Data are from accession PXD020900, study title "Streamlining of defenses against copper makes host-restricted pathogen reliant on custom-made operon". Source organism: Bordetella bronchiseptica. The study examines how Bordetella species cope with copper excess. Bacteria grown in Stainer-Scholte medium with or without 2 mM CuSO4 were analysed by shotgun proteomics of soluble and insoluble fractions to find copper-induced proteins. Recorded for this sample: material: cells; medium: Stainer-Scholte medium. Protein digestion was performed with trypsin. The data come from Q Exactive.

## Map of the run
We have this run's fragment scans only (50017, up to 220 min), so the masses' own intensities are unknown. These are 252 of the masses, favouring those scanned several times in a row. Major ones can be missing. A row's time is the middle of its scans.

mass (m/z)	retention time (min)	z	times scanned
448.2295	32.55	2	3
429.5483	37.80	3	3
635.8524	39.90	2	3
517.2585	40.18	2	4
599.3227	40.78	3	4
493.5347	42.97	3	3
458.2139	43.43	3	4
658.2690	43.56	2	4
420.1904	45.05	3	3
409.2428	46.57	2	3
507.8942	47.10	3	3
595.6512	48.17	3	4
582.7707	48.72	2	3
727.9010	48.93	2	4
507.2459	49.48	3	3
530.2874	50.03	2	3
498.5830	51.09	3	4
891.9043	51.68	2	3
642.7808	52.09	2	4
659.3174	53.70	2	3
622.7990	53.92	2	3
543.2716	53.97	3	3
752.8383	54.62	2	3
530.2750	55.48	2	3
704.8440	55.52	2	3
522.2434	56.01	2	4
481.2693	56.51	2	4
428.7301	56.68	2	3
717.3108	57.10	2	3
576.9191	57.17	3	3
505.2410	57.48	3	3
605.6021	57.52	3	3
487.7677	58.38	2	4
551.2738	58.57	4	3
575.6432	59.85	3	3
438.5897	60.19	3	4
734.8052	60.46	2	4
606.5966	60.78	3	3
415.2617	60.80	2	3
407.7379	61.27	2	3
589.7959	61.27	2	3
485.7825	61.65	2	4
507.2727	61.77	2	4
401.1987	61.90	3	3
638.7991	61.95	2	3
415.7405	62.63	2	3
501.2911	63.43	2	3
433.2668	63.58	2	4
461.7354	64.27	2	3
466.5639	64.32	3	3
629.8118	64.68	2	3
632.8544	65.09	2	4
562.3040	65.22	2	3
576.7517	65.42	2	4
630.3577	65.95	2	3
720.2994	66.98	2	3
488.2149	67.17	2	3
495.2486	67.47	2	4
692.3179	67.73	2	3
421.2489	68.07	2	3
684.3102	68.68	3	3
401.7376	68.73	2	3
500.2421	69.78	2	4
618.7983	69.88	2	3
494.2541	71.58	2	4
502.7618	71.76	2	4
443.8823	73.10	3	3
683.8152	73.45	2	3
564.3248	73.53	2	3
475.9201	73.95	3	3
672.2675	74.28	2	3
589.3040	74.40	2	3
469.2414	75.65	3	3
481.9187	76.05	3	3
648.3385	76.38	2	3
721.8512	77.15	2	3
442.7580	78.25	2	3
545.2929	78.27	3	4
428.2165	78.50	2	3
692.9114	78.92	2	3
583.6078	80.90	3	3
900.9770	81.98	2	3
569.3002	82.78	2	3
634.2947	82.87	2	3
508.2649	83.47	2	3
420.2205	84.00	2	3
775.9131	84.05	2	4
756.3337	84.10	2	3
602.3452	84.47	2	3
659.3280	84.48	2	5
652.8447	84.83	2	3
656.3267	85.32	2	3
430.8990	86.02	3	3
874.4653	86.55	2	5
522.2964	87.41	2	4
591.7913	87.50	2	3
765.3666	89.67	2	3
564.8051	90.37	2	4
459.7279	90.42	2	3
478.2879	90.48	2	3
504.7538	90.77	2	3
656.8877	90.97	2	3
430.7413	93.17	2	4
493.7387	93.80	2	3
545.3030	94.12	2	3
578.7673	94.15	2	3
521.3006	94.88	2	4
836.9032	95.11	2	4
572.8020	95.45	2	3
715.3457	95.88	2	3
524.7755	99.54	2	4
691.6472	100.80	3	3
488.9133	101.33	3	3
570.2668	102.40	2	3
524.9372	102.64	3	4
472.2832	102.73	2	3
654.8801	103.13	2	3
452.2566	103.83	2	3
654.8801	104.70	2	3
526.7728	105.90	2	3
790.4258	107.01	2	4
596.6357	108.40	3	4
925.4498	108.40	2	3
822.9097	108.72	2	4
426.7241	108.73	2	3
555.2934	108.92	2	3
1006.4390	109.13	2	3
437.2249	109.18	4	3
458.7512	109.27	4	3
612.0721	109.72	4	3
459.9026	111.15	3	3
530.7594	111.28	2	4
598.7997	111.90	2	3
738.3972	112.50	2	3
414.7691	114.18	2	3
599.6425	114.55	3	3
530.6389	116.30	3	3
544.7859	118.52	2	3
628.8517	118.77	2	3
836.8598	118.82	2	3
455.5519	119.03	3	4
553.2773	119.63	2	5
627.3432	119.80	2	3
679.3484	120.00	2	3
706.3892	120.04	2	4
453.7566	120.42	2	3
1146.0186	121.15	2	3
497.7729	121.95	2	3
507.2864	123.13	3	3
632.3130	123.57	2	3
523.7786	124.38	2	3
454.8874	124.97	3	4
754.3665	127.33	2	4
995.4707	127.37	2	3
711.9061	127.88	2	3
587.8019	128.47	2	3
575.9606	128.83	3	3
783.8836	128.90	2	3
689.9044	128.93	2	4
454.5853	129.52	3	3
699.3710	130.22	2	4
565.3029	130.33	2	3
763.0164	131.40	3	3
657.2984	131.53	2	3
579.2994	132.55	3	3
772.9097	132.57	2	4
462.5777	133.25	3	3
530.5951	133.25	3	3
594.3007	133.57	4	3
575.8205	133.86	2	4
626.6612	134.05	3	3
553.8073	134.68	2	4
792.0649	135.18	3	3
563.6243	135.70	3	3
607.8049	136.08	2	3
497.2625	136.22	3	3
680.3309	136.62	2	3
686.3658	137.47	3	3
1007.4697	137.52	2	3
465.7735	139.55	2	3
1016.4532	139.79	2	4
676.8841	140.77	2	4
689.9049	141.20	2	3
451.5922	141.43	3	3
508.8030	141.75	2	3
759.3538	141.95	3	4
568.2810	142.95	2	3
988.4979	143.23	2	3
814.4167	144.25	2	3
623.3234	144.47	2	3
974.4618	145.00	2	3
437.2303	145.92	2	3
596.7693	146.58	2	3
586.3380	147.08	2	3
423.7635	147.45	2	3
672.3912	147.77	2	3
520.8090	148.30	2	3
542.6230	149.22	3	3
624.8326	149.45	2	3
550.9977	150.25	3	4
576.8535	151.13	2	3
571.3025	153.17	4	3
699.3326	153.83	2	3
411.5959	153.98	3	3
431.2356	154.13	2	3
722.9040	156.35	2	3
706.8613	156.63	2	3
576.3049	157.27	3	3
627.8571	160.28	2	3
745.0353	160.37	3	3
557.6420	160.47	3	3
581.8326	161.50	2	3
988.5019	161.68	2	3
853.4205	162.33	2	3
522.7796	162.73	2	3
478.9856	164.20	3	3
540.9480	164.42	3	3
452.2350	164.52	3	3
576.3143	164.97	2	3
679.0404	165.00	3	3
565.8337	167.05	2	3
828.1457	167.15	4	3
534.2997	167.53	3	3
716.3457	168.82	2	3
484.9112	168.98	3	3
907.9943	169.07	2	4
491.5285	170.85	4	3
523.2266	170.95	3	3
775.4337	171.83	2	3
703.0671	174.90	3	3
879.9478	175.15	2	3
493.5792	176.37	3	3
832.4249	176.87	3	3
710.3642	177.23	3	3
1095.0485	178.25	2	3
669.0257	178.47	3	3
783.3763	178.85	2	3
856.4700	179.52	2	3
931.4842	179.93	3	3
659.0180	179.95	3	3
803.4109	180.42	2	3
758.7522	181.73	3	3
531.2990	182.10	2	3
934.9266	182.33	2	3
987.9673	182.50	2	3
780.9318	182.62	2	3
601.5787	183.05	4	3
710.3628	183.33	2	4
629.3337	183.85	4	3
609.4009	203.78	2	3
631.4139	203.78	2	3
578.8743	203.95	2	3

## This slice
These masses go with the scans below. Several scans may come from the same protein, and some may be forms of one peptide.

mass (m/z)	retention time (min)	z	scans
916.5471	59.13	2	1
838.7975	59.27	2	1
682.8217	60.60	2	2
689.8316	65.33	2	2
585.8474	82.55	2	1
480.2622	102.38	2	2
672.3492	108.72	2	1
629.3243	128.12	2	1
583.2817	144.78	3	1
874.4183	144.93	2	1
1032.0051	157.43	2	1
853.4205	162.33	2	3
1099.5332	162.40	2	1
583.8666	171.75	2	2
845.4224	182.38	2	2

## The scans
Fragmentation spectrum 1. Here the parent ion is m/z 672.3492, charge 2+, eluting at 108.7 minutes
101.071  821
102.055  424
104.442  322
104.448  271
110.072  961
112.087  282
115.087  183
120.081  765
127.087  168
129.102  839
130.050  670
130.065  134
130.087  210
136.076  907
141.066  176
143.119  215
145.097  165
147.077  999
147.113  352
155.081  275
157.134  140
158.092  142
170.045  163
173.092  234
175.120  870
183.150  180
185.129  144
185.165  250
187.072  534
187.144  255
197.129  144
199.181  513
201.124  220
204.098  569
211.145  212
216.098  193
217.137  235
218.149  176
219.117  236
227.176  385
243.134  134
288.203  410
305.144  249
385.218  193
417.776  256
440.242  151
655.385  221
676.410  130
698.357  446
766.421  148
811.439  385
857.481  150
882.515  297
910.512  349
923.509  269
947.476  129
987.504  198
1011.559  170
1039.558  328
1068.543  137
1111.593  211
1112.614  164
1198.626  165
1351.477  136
Peptide matches: {"RLDANQLVETGQ": 0.99}
From: Bacterial transcriptional activator domain-containing protein (BB0774, A0A0H3LI23)
Labelled peaks:
- 101.071: imm Q
- 102.055: imm E
- 112.087: imm R-NH3
- 130.050: y1-NH3
- 147.077: y1
- 187.072: y2-NH3
- 204.098: y2
- 305.144: y3
- 385.218: b3
- 698.357: b6
- 811.439: b7
- 882.515: a8
- 910.512: b8
- 1011.559: a9
- 1039.558: b9

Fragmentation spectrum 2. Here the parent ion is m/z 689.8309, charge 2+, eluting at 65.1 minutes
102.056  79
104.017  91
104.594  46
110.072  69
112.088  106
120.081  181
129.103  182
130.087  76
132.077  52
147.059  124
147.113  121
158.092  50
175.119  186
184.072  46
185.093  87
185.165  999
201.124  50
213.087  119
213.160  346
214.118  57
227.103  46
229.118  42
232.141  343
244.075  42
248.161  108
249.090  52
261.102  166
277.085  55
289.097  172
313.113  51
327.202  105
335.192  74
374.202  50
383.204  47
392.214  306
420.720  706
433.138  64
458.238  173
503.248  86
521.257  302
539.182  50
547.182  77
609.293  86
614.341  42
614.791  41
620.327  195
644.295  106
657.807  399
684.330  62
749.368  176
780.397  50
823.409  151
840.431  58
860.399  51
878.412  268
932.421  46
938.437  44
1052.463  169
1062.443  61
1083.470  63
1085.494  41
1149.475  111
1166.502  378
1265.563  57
Peptide matches: {"IVNC(+71.04)EEVEGSTK": 0.90}
From: Methionine--tRNA ligase (metG, Q7WP45)
Labelled peaks:
- 102.056: imm E
- 129.103: y1-H2O
- 130.087: y1-NH3
- 147.113: y1
- 185.165: a2
- 201.124: EV-CO internal
- 213.160: b2
- 214.118: VN internal
- 229.118: EV internal
- 248.161: y2
- 261.102: NC(+71.04)-CO internal
- 289.097: NC(+71.04) internal
- 327.202: b3
- 335.192: y3
- 374.202: y4-H2O
- 392.214: y4
- 433.138: C(+71.04)EE internal
- 503.248: y5-H2O
- 521.257: y5
- 547.182: NC(+71.04)EE internal
- 620.327: y6
- 749.368: y7
- 860.399: y8-H2O
- 878.412: y8
- 1052.463: y9
- 1149.475: y10-NH3
- 1166.502: y10
- 1265.563: y11

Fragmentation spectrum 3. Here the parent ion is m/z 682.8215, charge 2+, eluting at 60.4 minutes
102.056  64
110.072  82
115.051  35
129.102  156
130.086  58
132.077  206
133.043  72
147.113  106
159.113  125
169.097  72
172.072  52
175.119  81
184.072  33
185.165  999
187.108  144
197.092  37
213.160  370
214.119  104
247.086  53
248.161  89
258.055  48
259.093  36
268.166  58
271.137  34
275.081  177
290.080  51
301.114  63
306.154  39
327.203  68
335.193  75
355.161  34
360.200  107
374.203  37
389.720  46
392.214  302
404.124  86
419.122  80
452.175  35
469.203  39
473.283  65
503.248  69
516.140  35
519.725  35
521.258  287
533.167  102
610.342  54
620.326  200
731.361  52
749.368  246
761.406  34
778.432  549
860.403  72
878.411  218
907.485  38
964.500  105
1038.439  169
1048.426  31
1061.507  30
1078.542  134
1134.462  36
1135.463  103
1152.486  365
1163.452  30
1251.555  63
Relative to scan 2, this peptide measures about 14.02 Da lighter. Recurring here: that scan's y1, y2, y3, y4, y5, y6, y7 and y8. Shifted by that mass: that scan's y9 to 1038.439, y10 to 1152.486, y11 to 1251.555.
Peptide matches: {"IVNC(+57.02)EEVEGSTK": 0.99}
From: Methionine--tRNA ligase (metG, Q7WP45)
Labelled peaks:
- 102.056: imm E
- 129.102: y1-H2O
- 130.086: y1-NH3
- 133.043: imm C(cam)
- 147.113: y1
- 185.165: a2
- 213.160: b2
- 214.119: VN internal
- 247.086: NC(+57.02)-CO internal
- 248.161: y2
- 259.093: EE internal
- 275.081: NC(+57.02) internal
- 290.080: C(+57.02)E internal
- 327.203: b3
- 335.193: y3
- 374.203: y4-H2O
- 392.214: y4
- 404.124: NC(+57.02)E internal
- 419.122: C(+57.02)EE internal
- 503.248: y5-H2O
- 519.725: y9²⁺
- 521.258: y5
- 533.167: NC(+57.02)EE internal
- 620.326: y6
- 731.361: y7-H2O
- 749.368: y7
- 860.403: y8-H2O
- 878.411: y8
- 1038.439: y9
- 1135.463: y10-NH3
- 1152.486: y10
- 1251.555: y11

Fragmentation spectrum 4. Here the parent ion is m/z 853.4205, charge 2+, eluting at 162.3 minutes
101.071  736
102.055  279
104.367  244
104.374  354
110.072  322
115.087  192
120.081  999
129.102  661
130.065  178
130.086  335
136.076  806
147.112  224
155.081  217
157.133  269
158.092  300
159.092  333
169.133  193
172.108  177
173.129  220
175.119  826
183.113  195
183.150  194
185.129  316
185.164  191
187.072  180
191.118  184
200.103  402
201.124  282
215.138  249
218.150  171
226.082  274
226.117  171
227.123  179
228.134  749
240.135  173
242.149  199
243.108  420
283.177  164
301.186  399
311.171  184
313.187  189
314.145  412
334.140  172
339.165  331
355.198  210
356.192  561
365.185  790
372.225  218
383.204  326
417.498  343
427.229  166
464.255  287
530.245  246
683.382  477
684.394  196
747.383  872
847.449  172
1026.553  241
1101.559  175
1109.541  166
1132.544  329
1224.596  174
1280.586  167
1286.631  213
Peptide matches: {"INQAFDAAQPWVM(+15.99)AK": 0.99}
From: Methionine--tRNA ligase (metG, Q7WP45)
Labelled peaks:
- 101.071: imm Q
- 120.081: imm F
- 129.102: y1-H2O
- 130.086: y1-NH3
- 147.112: y1
- 159.092: imm W
- 201.124: y2-NH3
- 218.150: y2
- 228.134: b2
- 301.186: y3-CH4SO
- 314.145: NQA internal
- 334.140: AFD internal
- 339.165: b3-NH3
- 356.192: b3
- 365.185: y3
- 383.204: PWV internal
- 427.229: b4
- 464.255: y4
- 530.245: PWVM(+15.99) internal
- 683.382: y6-CH4SO
- 747.383: y6
- 1132.544: y10

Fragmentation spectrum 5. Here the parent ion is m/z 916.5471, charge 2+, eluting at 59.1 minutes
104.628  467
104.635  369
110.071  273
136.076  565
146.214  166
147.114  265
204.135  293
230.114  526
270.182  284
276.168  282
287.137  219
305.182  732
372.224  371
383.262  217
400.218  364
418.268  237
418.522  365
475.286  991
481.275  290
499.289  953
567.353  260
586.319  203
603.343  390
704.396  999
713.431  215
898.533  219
Peptide matches: unassigned

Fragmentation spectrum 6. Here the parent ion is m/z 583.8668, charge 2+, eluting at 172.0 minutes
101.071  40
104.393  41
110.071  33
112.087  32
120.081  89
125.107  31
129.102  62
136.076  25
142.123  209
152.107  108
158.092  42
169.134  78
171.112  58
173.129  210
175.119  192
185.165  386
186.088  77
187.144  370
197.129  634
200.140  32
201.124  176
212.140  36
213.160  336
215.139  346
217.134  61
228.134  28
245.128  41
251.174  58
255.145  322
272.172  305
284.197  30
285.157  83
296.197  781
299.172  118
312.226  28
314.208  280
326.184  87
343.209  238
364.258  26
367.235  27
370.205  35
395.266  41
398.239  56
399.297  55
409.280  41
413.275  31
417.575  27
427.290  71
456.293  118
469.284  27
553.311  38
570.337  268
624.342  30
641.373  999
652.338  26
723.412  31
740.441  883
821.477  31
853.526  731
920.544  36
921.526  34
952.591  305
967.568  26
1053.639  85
Peptide matches: {"LTVLVANLAPR": 0.99}
From: Methionine--tRNA ligase (metG, Q7WP45)
Labelled peaks:
- 112.087: imm R-NH3
- 158.092: y1-NH3
- 171.112: VA internal
- 173.129: TV-CO internal
- 175.119: y1
- 185.165: VL-CO internal
- 186.088: AN internal
- 187.144: a2
- 197.129: b2-H2O
- 200.140: NL-CO internal
- 201.124: TV internal
- 213.160: VL internal
- 215.139: b2
- 228.134: NL internal
- 255.145: y2-NH3
- 272.172: y2
- 284.197: LVA internal
- 285.157: VAN internal
- 296.197: b3-H2O
- 299.172: ANL internal
- 312.226: VLV internal
- 314.208: b3
- 326.184: y3-NH3
- 343.209: y3
- 370.205: ANLA internal
- 398.239: LVAN internal
- 399.297: a4
- 409.280: b4-H2O
- 413.275: TVLV internal
- 427.290: b4
- 456.293: y4
- 553.311: y5-NH3
- 570.337: y5
- 624.342: y6-NH3
- 641.373: y6
- 723.412: y7-NH3
- 740.441: y7
- 853.526: y8
- 952.591: y9
- 1053.639: y10

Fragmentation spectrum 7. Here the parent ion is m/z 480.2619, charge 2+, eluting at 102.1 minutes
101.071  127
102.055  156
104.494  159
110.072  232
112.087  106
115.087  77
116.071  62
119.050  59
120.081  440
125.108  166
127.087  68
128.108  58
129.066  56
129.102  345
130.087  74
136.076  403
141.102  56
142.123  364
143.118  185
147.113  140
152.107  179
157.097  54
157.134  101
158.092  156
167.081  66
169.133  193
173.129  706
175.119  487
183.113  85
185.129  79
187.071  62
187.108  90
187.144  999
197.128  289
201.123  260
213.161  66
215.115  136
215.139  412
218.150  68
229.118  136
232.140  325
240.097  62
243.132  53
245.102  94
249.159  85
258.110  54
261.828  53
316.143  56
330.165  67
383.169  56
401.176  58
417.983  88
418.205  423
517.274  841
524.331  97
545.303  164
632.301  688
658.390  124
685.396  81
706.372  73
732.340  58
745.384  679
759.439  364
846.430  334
Peptide matches: {"LTLDVGEGR": 0.99}
From: Methionine--tRNA ligase (metG, Q7WP45)
Labelled peaks:
- 102.055: imm E
- 112.087: imm R-NH3
- 129.102: VG-CO internal
- 157.097: VG internal
- 158.092: y1-NH3
- 175.119: y1
- 187.071: GE internal
- 187.144: a2
- 197.128: b2-H2O
- 201.123: LD-CO internal
- 215.115: y2-NH3
- 215.139: b2
- 229.118: LD internal
- 232.140: y2
- 330.165: TLD internal
- 401.176: y4-NH3
- 418.205: y4
- 517.274: y5
- 632.301: y6
- 745.384: y7
- 846.430: y8

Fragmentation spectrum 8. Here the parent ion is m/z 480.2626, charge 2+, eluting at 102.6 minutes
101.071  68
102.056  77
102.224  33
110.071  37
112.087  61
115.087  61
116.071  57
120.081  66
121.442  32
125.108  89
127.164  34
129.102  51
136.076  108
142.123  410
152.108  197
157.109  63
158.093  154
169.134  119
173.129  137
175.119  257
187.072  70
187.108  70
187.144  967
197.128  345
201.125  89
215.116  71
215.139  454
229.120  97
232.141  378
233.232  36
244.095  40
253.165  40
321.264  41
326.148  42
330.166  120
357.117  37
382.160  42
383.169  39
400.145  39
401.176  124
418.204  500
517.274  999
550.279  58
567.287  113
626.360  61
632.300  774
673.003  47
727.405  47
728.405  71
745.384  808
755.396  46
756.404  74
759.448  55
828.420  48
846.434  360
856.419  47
The same precursor as scan 7. Recurring here: that scan's b2, y1, y2, y4, y5, y6, y7 and y8.
Peptide matches: {"LTLDVGEGR": 0.99}
From: Methionine--tRNA ligase (metG, Q7WP45)
Labelled peaks:
- 102.056: imm E
- 112.087: imm R-NH3
- 157.109: y1-H2O
- 158.093: y1-NH3
- 175.119: y1
- 187.072: GE internal
- 187.144: a2
- 197.128: b2-H2O
- 201.125: LD-CO internal
- 215.116: y2-NH3
- 215.139: b2
- 229.120: LD internal
- 232.141: y2
- 244.095: GEG internal
- 330.166: TLD internal
- 401.176: y4-NH3
- 418.204: y4
- 517.274: y5
- 632.300: y6
- 745.384: y7
- 828.420: y8-H2O
- 846.434: y8

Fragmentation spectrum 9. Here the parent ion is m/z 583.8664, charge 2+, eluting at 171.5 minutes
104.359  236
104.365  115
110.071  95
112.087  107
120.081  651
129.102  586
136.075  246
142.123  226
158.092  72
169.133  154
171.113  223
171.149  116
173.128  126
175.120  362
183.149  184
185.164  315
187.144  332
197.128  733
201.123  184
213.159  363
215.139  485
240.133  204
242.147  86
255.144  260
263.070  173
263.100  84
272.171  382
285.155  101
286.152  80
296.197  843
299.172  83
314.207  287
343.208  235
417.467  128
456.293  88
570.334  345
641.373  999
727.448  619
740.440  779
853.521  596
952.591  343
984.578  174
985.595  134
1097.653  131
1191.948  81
The same precursor as scan 6. Recurring here: that scan's y2, y3, y4, y5, y6, y7, y8 and y9.
Peptide matches: {"LTVLVANLAPR": 0.99}
From: Methionine--tRNA ligase (metG, Q7WP45)
Labelled peaks:
- 112.087: imm R-NH3
- 158.092: y1-NH3
- 171.113: VA internal
- 173.128: TV-CO internal
- 175.120: y1
- 185.164: VL-CO internal
- 187.144: a2
- 197.128: b2-H2O
- 201.123: TV internal
- 213.159: VL internal
- 215.139: b2
- 255.144: y2-NH3
- 272.171: y2
- 285.155: VAN internal
- 296.197: b3-H2O
- 299.172: ANL internal
- 314.207: b3
- 343.208: y3
- 456.293: y4
- 570.334: y5
- 641.373: y6
- 740.440: y7
- 853.521: y8
- 952.591: y9

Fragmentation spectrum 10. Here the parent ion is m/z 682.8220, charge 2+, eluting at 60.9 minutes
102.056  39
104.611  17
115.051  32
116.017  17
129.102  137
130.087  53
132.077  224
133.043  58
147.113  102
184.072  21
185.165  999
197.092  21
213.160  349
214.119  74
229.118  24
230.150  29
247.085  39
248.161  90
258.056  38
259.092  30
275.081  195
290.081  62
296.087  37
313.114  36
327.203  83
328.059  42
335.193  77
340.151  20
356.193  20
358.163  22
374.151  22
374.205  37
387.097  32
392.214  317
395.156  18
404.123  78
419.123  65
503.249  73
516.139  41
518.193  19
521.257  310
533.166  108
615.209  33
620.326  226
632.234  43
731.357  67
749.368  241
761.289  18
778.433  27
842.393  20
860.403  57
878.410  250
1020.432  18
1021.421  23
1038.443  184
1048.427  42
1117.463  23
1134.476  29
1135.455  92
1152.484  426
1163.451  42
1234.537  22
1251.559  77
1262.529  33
Same precursor as scan 3. The peaks in common include scan 3's y4, y5, y6, y7, y8, y9, y10 and y11.
Peptide matches: {"IVNC(+57.02)EEVEGSTK": 0.99}
From: Methionine--tRNA ligase (metG, Q7WP45)
Labelled peaks:
- 102.056: imm E
- 129.102: y1-H2O
- 130.087: y1-NH3
- 133.043: imm C(cam)
- 147.113: y1
- 185.165: a2
- 213.160: b2
- 214.119: VN internal
- 229.118: EV internal
- 230.150: y2-H2O
- 247.085: NC(+57.02)-CO internal
- 248.161: y2
- 259.092: EE internal
- 275.081: NC(+57.02) internal
- 290.081: C(+57.02)E internal
- 327.203: b3
- 335.193: y3
- 340.151: EEV-H2O internal
- 358.163: EEV internal
- 374.151: VNC(+57.02) internal
- 374.205: y4-H2O
- 392.214: y4
- 404.123: NC(+57.02)E internal
- 419.123: C(+57.02)EE internal
- 503.249: y5-H2O
- 518.193: C(+57.02)EEV internal
- 521.257: y5
- 533.166: NC(+57.02)EE internal
- 620.326: y6
- 731.357: y7-H2O
- 749.368: y7
- 860.403: y8-H2O
- 878.410: y8
- 1020.432: y9-H2O
- 1021.421: y9-NH3
- 1038.443: y9
- 1134.476: y10-H2O
- 1135.455: y10-NH3
- 1152.484: y10
- 1234.537: y11-NH3
- 1251.559: y11

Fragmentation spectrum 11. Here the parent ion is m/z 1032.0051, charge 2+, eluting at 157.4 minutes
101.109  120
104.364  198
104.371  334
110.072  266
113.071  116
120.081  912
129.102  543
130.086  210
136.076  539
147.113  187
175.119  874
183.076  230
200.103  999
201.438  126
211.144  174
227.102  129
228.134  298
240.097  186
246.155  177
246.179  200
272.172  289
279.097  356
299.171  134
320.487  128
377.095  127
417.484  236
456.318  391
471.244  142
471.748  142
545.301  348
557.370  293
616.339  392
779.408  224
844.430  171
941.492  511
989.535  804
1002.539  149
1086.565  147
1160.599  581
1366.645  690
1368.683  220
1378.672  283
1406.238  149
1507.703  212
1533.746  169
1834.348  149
Peptide matches: {"AQVQQESMGNPLYAGELAR at M+1": 0.98}
From: Bacterial transcriptional activator domain-containing protein (BB0774, A0A0H3LI23)
Labelled peaks:
- 136.076: imm Y
- 175.119: y1
- 183.076: b2-NH3
- 200.103: b2
- 211.144: PL internal
- 228.134: QV internal
- 246.155: y2
- 299.171: b3
- 545.301: y5
- 616.339: y6
- 779.408: y7
- 989.535: y9
- 1086.565: y10-NH3
- 1160.599: y11
- 1378.672: y13
- 1507.703: y14

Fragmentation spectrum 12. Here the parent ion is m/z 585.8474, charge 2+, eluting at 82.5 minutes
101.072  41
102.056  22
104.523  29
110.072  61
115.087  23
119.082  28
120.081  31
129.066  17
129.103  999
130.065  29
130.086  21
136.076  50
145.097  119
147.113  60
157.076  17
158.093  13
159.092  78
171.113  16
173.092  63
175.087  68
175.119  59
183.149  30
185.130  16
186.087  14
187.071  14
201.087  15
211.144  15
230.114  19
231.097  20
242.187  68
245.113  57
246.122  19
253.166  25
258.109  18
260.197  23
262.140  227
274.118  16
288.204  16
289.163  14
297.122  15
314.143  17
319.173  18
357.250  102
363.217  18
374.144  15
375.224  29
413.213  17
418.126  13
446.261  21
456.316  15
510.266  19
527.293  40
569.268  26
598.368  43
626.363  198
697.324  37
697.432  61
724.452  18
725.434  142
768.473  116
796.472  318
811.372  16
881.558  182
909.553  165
Peptide matches: {"KQVAGLQALDK": 0.90}
From: Malonyl-CoA decarboxylase (L490_3208, A0ABR4R9L8)
Labelled peaks:
- 101.072: imm Q
- 129.103: y1-H2O
- 130.086: y1-NH3
- 147.113: y1
- 245.113: y2-NH3
- 262.140: y2
- 363.217: b7²⁺
- 375.224: y3
- 446.261: y4
- 697.432: a7
- 725.434: b7
- 768.473: a8
- 796.472: b8
- 881.558: a9
- 909.553: b9

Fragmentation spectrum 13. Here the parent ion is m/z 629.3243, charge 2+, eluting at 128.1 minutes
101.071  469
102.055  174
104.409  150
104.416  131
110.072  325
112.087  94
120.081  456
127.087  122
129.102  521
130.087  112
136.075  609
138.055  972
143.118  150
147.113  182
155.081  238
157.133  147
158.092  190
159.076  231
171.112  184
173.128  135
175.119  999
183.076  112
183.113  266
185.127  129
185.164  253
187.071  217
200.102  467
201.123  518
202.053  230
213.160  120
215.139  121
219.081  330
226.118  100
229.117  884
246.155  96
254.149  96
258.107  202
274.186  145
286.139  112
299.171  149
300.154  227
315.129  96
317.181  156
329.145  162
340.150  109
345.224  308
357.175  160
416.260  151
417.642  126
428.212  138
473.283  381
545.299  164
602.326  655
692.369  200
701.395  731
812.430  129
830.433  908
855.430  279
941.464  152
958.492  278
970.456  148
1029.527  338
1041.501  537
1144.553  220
Peptide matches: {"LDAQEVEQAVR": 0.99}
From: Malonyl-CoA decarboxylase (L490_3208, A0ABR4R9L8)
Labelled peaks:
- 101.071: imm Q
- 102.055: imm E
- 112.087: imm R-NH3
- 143.118: AV-CO internal
- 158.092: y1-NH3
- 159.076: DA-CO internal
- 171.112: AV internal
- 175.119: y1
- 187.071: DA internal
- 200.102: AQ internal
- 201.123: a2
- 229.117: b2
- 258.107: QE internal
- 274.186: y2
- 299.171: QAV internal
- 300.154: b3
- 315.129: DAQ internal
- 329.145: AQE internal
- 345.224: y3
- 357.175: QEV internal
- 428.212: b4
- 473.283: y4
- 602.326: y5
- 701.395: y6
- 812.430: y7-H2O
- 830.433: y7
- 941.464: y8-NH3
- 958.492: y8
- 1029.527: y9
- 1144.553: y10
Further peaks fit a co-eluting peptide: AM(+15.99)ADYFEAVAR (2+), giving b2 219.081, y2 246.155, y4 416.260, y5 545.299, y6 692.369, y7 855.430, y8 970.456, y9 1041.501

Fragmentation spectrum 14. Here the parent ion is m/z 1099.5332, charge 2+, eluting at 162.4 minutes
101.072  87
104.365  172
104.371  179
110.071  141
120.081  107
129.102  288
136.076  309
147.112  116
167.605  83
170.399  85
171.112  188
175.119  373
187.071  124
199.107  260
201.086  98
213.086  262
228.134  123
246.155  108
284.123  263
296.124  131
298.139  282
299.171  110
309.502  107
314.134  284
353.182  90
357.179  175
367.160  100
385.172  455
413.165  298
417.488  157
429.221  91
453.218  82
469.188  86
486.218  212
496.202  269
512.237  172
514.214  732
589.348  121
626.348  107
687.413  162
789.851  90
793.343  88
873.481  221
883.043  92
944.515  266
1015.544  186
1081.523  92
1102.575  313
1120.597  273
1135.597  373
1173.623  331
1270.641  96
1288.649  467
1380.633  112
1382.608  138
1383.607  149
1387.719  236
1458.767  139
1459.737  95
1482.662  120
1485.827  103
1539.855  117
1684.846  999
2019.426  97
Peptide matches: {"TPDAEPEAVDASAAGESAGLIAR": 0.99}
From: Malonyl-CoA decarboxylase (L490_3208, A0ABR4R9L8)
Labelled peaks:
- 171.112: a2
- 175.119: y1
- 187.071: DA internal
- 199.107: b2
- 201.086: AE internal
- 213.086: PD internal
- 246.155: y2
- 284.123: PDA internal
- 296.124: b3-H2O
- 298.139: AEP internal
- 314.134: b3
- 357.179: a4
- 367.160: b4-H2O
- 385.172: b4
- 413.165: PDAE internal
- 486.218: a5
- 496.202: b5-H2O
- 512.237: PEAVD internal
- 514.214: b5
- 687.413: y7
- 793.343: b8-H2O
- 873.481: y9
- 944.515: y10
- 1015.544: y11
- 1102.575: y12
- 1173.623: y13
- 1270.641: y14-H2O
- 1288.649: y14
- 1382.608: b15
- 1383.607: b15 isotope
- 1387.719: y15
- 1458.767: y16
- 1684.846: y18

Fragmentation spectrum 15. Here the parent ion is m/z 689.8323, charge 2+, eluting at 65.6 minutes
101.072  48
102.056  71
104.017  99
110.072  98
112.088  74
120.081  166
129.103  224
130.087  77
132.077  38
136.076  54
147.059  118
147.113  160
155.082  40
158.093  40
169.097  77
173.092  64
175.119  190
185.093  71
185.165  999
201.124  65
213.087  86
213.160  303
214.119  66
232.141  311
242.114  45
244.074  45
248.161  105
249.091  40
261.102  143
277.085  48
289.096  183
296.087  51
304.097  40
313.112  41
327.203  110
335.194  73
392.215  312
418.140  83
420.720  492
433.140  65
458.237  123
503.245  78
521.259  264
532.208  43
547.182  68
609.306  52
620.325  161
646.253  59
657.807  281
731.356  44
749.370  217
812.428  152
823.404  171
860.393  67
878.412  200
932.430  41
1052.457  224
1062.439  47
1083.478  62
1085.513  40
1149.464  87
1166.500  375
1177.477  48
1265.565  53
Same precursor as scan 2. Shared peaks include scan 2's y4, y5, y6, y7, y8, y9, y10 and y11.
Peptide matches: {"IVNC(+71.04)EEVEGSTK": 0.90}
From: Methionine--tRNA ligase (metG, Q7WP45)
Labelled peaks:
- 102.056: imm E
- 129.103: y1-H2O
- 130.087: y1-NH3
- 147.113: y1
- 185.165: a2
- 213.160: b2
- 214.119: VN internal
- 248.161: y2
- 261.102: NC(+71.04)-CO internal
- 289.096: NC(+71.04) internal
- 304.097: C(+71.04)E internal
- 327.203: b3
- 335.194: y3
- 392.215: y4
- 418.140: NC(+71.04)E internal
- 433.140: C(+71.04)EE internal
- 503.245: y5-H2O
- 521.259: y5
- 532.208: C(+71.04)EEV internal
- 547.182: NC(+71.04)EE internal
- 620.325: y6
- 731.356: y7-H2O
- 749.370: y7
- 860.393: y8-H2O
- 878.412: y8
- 1052.457: y9
- 1149.464: y10-NH3
- 1166.500: y10
- 1265.565: y11

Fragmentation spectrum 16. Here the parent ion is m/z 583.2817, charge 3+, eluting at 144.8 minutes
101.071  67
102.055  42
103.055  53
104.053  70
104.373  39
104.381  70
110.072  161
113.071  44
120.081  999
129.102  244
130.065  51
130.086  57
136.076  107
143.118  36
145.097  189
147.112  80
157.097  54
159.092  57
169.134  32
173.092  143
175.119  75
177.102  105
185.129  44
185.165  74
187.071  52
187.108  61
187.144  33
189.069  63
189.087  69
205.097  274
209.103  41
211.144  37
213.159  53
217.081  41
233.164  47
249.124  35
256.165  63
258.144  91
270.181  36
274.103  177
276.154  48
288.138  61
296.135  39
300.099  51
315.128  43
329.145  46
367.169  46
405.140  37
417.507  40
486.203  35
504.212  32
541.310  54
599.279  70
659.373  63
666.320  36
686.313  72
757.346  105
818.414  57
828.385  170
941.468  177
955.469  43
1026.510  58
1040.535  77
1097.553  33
Peptide matches: {"FGVSEGMVLAASHADEK": 0.99}
From: Methionine--tRNA ligase (metG, Q7WP45)
Labelled peaks:
- 102.055: imm E
- 104.053: imm M
- 110.072: imm H
- 120.081: imm F
- 129.102: y1-H2O
- 130.086: y1-NH3
- 147.112: y1
- 157.097: GV internal
- 177.102: a2
- 185.129: LA internal
- 185.165: VL-CO internal
- 187.071: EG internal
- 187.108: VS internal
- 189.069: GM internal
- 189.087: SE-CO internal
- 205.097: b2
- 209.103: HA internal
- 213.159: VL internal
- 217.081: SE internal
- 256.165: LAA internal
- 258.144: y2-H2O
- 274.103: SEG internal
- 276.154: y2
- 288.138: GMV internal
- 296.135: ASH internal
- 367.169: AASH internal
- 599.279: y5
- 686.313: y6
- 757.346: y7
- 828.385: y8
- 941.468: y9
- 1040.535: y10

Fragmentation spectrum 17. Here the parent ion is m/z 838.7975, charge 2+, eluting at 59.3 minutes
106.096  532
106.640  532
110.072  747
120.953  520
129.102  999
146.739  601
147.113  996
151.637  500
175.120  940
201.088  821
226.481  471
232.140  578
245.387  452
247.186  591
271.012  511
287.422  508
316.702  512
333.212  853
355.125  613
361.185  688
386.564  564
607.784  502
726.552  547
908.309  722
Peptide matches: unassigned

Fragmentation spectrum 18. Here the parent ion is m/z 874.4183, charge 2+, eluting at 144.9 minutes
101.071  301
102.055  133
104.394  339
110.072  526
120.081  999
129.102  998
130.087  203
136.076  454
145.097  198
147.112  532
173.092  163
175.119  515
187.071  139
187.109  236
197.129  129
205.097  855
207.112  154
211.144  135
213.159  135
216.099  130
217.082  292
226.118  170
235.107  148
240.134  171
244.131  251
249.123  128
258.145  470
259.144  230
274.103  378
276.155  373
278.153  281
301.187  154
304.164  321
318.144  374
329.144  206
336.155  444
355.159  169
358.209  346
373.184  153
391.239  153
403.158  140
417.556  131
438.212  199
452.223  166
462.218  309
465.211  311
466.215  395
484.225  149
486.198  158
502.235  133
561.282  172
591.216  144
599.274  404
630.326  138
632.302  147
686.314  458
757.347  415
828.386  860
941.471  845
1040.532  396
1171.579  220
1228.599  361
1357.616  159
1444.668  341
The same neutral mass as scan 16, in a different charge state and at about the same time. The peaks in common include that scan's y1, y2, y5, y6, y7, y8, y9 and y10.
Peptide matches: {"FGVSEGMVLAASHADEK": 0.99}
From: Methionine--tRNA ligase (metG, Q7WP45)
Labelled peaks:
- 102.055: imm E
- 110.072: imm H
- 120.081: imm F
- 129.102: y1-H2O
- 130.087: y1-NH3
- 147.112: y1
- 187.071: EG internal
- 187.109: VS internal
- 205.097: b2
- 213.159: VL internal
- 217.082: SE internal
- 226.118: GVS-H2O internal
- 244.131: GVS internal
- 258.145: y2-H2O
- 274.103: SEG internal
- 276.155: y2
- 304.164: b3
- 373.184: b4-H2O
- 462.218: y4
- 502.235: b5-H2O
- 599.274: y5
- 686.314: y6
- 757.347: y7
- 828.386: y8
- 941.471: y9
- 1040.532: y10
- 1171.579: y11
- 1228.599: y12
- 1444.668: y14

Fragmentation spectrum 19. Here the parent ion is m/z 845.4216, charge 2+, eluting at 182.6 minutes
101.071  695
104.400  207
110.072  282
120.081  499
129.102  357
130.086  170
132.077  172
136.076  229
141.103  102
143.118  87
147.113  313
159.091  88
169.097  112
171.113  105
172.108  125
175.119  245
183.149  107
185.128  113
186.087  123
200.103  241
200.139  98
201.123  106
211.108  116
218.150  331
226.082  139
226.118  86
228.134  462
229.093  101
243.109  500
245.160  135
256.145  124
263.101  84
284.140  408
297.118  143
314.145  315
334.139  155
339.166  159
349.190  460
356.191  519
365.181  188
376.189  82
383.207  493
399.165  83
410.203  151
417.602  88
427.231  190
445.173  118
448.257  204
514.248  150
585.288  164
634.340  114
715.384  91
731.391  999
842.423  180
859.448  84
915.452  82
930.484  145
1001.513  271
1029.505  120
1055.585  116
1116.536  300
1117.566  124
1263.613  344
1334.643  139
Against scan 4, the neutral mass is about 16.00 Da lighter. Recurring here: that scan's b2, b3, b4, y1 and y2. Shifted by that mass: that scan's y3 to 349.190, y4 to 448.257, y6 to 731.391, y10 to 1116.536.
Peptide matches: {"INQAFDAAQPWVMAK": 0.99}
From: Methionine--tRNA ligase (metG, Q7WP45)
Labelled peaks:
- 101.071: imm Q
- 120.081: imm F
- 129.102: y1-H2O
- 130.086: y1-NH3
- 147.113: y1
- 159.091: imm W
- 172.108: QA-CO internal
- 200.103: QA internal
- 200.139: a2
- 201.123: y2-NH3
- 211.108: b2-NH3
- 218.150: y2
- 226.118: QP internal
- 228.134: b2
- 243.109: NQ internal
- 256.145: PW-CO internal
- 263.101: FD internal
- 284.140: PW internal
- 314.145: NQA internal
- 334.139: AFD internal
- 339.166: b3-NH3
- 349.190: y3
- 356.191: b3
- 383.207: PWV internal
- 410.203: b4-NH3
- 427.231: b4
- 448.257: y4
- 514.248: PWVM internal
- 585.288: PWVMA internal
- 634.340: y5
- 731.391: y6
- 842.423: y7-NH3
- 859.448: y7
- 930.484: y8
- 1001.513: y9
- 1116.536: y10
- 1263.613: y11
- 1334.643: y12

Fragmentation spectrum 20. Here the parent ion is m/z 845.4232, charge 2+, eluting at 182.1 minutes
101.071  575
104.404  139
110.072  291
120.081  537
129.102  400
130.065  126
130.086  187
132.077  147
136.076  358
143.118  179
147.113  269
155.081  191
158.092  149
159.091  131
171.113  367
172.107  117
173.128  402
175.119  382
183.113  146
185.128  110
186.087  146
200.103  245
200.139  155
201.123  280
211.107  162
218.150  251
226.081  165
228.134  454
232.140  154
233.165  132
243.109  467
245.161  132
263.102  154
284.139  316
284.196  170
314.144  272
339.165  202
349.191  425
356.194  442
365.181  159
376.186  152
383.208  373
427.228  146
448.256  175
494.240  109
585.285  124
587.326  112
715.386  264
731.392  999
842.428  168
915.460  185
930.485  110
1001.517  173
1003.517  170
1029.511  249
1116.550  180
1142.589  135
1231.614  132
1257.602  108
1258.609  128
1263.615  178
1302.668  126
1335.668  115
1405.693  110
Same precursor as scan 19. Recurring here: scan 19's y2, y3, y4, y6, y8, y9, y10 and y11.
Peptide matches: {"INQAFDAAQPWVMAK": 0.99}
From: Methionine--tRNA ligase (metG, Q7WP45)
Labelled peaks:
- 101.071: imm Q
- 120.081: imm F
- 129.102: y1-H2O
- 130.086: y1-NH3
- 147.113: y1
- 159.091: imm W
- 200.139: a2
- 201.123: y2-NH3
- 211.107: b2-NH3
- 218.150: y2
- 228.134: b2
- 314.144: NQA internal
- 339.165: b3-NH3
- 349.191: y3
- 356.194: b3
- 383.208: PWV internal
- 427.228: b4
- 448.256: y4
- 585.285: PWVMA internal
- 731.392: y6
- 842.428: y7-NH3
- 930.485: y8
- 1001.517: y9
- 1116.550: y10
- 1263.615: y11

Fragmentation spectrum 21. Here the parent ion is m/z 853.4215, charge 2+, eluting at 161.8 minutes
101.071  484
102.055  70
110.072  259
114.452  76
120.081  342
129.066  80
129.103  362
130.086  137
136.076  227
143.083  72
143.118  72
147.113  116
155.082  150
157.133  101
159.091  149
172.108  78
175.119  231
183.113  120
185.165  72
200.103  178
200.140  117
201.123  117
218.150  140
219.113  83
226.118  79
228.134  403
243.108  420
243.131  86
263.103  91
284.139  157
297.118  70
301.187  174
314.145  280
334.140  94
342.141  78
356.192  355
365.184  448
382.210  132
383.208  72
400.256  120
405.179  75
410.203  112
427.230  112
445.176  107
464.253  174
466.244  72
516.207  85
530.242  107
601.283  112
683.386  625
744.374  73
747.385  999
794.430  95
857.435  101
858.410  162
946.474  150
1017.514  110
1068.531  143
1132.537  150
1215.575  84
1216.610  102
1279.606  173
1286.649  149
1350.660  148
Same precursor as scan 4. Recurring here: that scan's b3, b4, y1, y2, y3, y4, y6 and y10.
Peptide matches: {"INQAFDAAQPWVM(+15.99)AK": 0.99}
From: Methionine--tRNA ligase (metG, Q7WP45)
Labelled peaks:
- 101.071: imm Q
- 120.081: imm F
- 129.103: y1-H2O
- 130.086: y1-NH3
- 143.083: AA internal
- 147.113: y1
- 159.091: imm W
- 172.108: QA-CO internal
- 200.103: QA internal
- 200.140: a2
- 201.123: y2-NH3
- 218.150: y2
- 219.113: AF internal
- 226.118: QP internal
- 228.134: b2
- 243.108: NQ internal
- 263.103: FD internal
- 284.139: PW internal
- 301.187: y3-CH4SO
- 314.145: NQA internal
- 334.140: AFD internal
- 356.192: b3
- 365.184: y3
- 383.208: PWV internal
- 400.256: y4-CH4SO
- 405.179: AFDA internal
- 410.203: b4-NH3
- 427.230: b4
- 464.253: y4
- 530.242: PWVM(+15.99) internal
- 601.283: PWVM(+15.99)A internal
- 683.386: y6-CH4SO
- 747.385: y6
- 858.410: y7-NH3
- 946.474: y8
- 1017.514: y9
- 1132.537: y10
- 1279.606: y11
- 1286.649: y12-CH4SO
- 1350.660: y12

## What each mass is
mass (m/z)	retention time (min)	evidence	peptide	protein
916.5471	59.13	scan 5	unknown	-
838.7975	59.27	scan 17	unknown	-
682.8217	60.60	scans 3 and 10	IVNC(+57.02)EEVEGSTK	metG
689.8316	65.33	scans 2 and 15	IVNC(+71.04)EEVEGSTK	metG
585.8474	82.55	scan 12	KQVAGLQALDK	Malonyl-CoA decarboxylase (A0ABR4R9L8)
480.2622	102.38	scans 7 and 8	LTLDVGEGR	metG
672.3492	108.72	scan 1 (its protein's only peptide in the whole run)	RLDANQLVETGQ	Bacterial transcriptional activator domain-containing protein (A0A0H3LI23) (rests on one peptide)
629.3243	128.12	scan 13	LDAQEVEQAVR	Malonyl-CoA decarboxylase (A0ABR4R9L8)
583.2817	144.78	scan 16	FGVSEGMVLAASHADEK	metG
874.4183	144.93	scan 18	FGVSEGMVLAASHADEK	metG
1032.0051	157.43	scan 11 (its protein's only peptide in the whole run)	AQVQQESMGNPLYAGELAR at M+1	Bacterial transcriptional activator domain-containing protein (A0A0H3LI23) (rests on one peptide)
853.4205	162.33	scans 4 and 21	INQAFDAAQPWVM(+15.99)AK	metG
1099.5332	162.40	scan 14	TPDAEPEAVDASAAGESAGLIAR	Malonyl-CoA decarboxylase (A0ABR4R9L8)
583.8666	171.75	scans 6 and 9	LTVLVANLAPR	metG
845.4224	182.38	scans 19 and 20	INQAFDAAQPWVMAK	metG

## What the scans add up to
- Scans 1 and 11: 2 peptides of Bacterial transcriptional activator domain-containing protein (BB0774, A0A0H3LI23). These scans cover residues 677-695 and 1208-1219 of its 1219 residues.
- Scans 2, 3, 4, 6, 7, 8, 9, 10, 15, 16, 18, 19, 20 and 21: 5 peptides of Methionine--tRNA ligase (metG, Q7WP45). These scans cover residues 461-475, 597-608, 612-620, 641-651 and 655-671 of its 692 residues.
- Scans 12, 13 and 14: 3 peptides of Malonyl-CoA decarboxylase (L490_3208, A0ABR4R9L8). These scans cover residues 15-37, 135-145 and 304-314 of its 433 residues.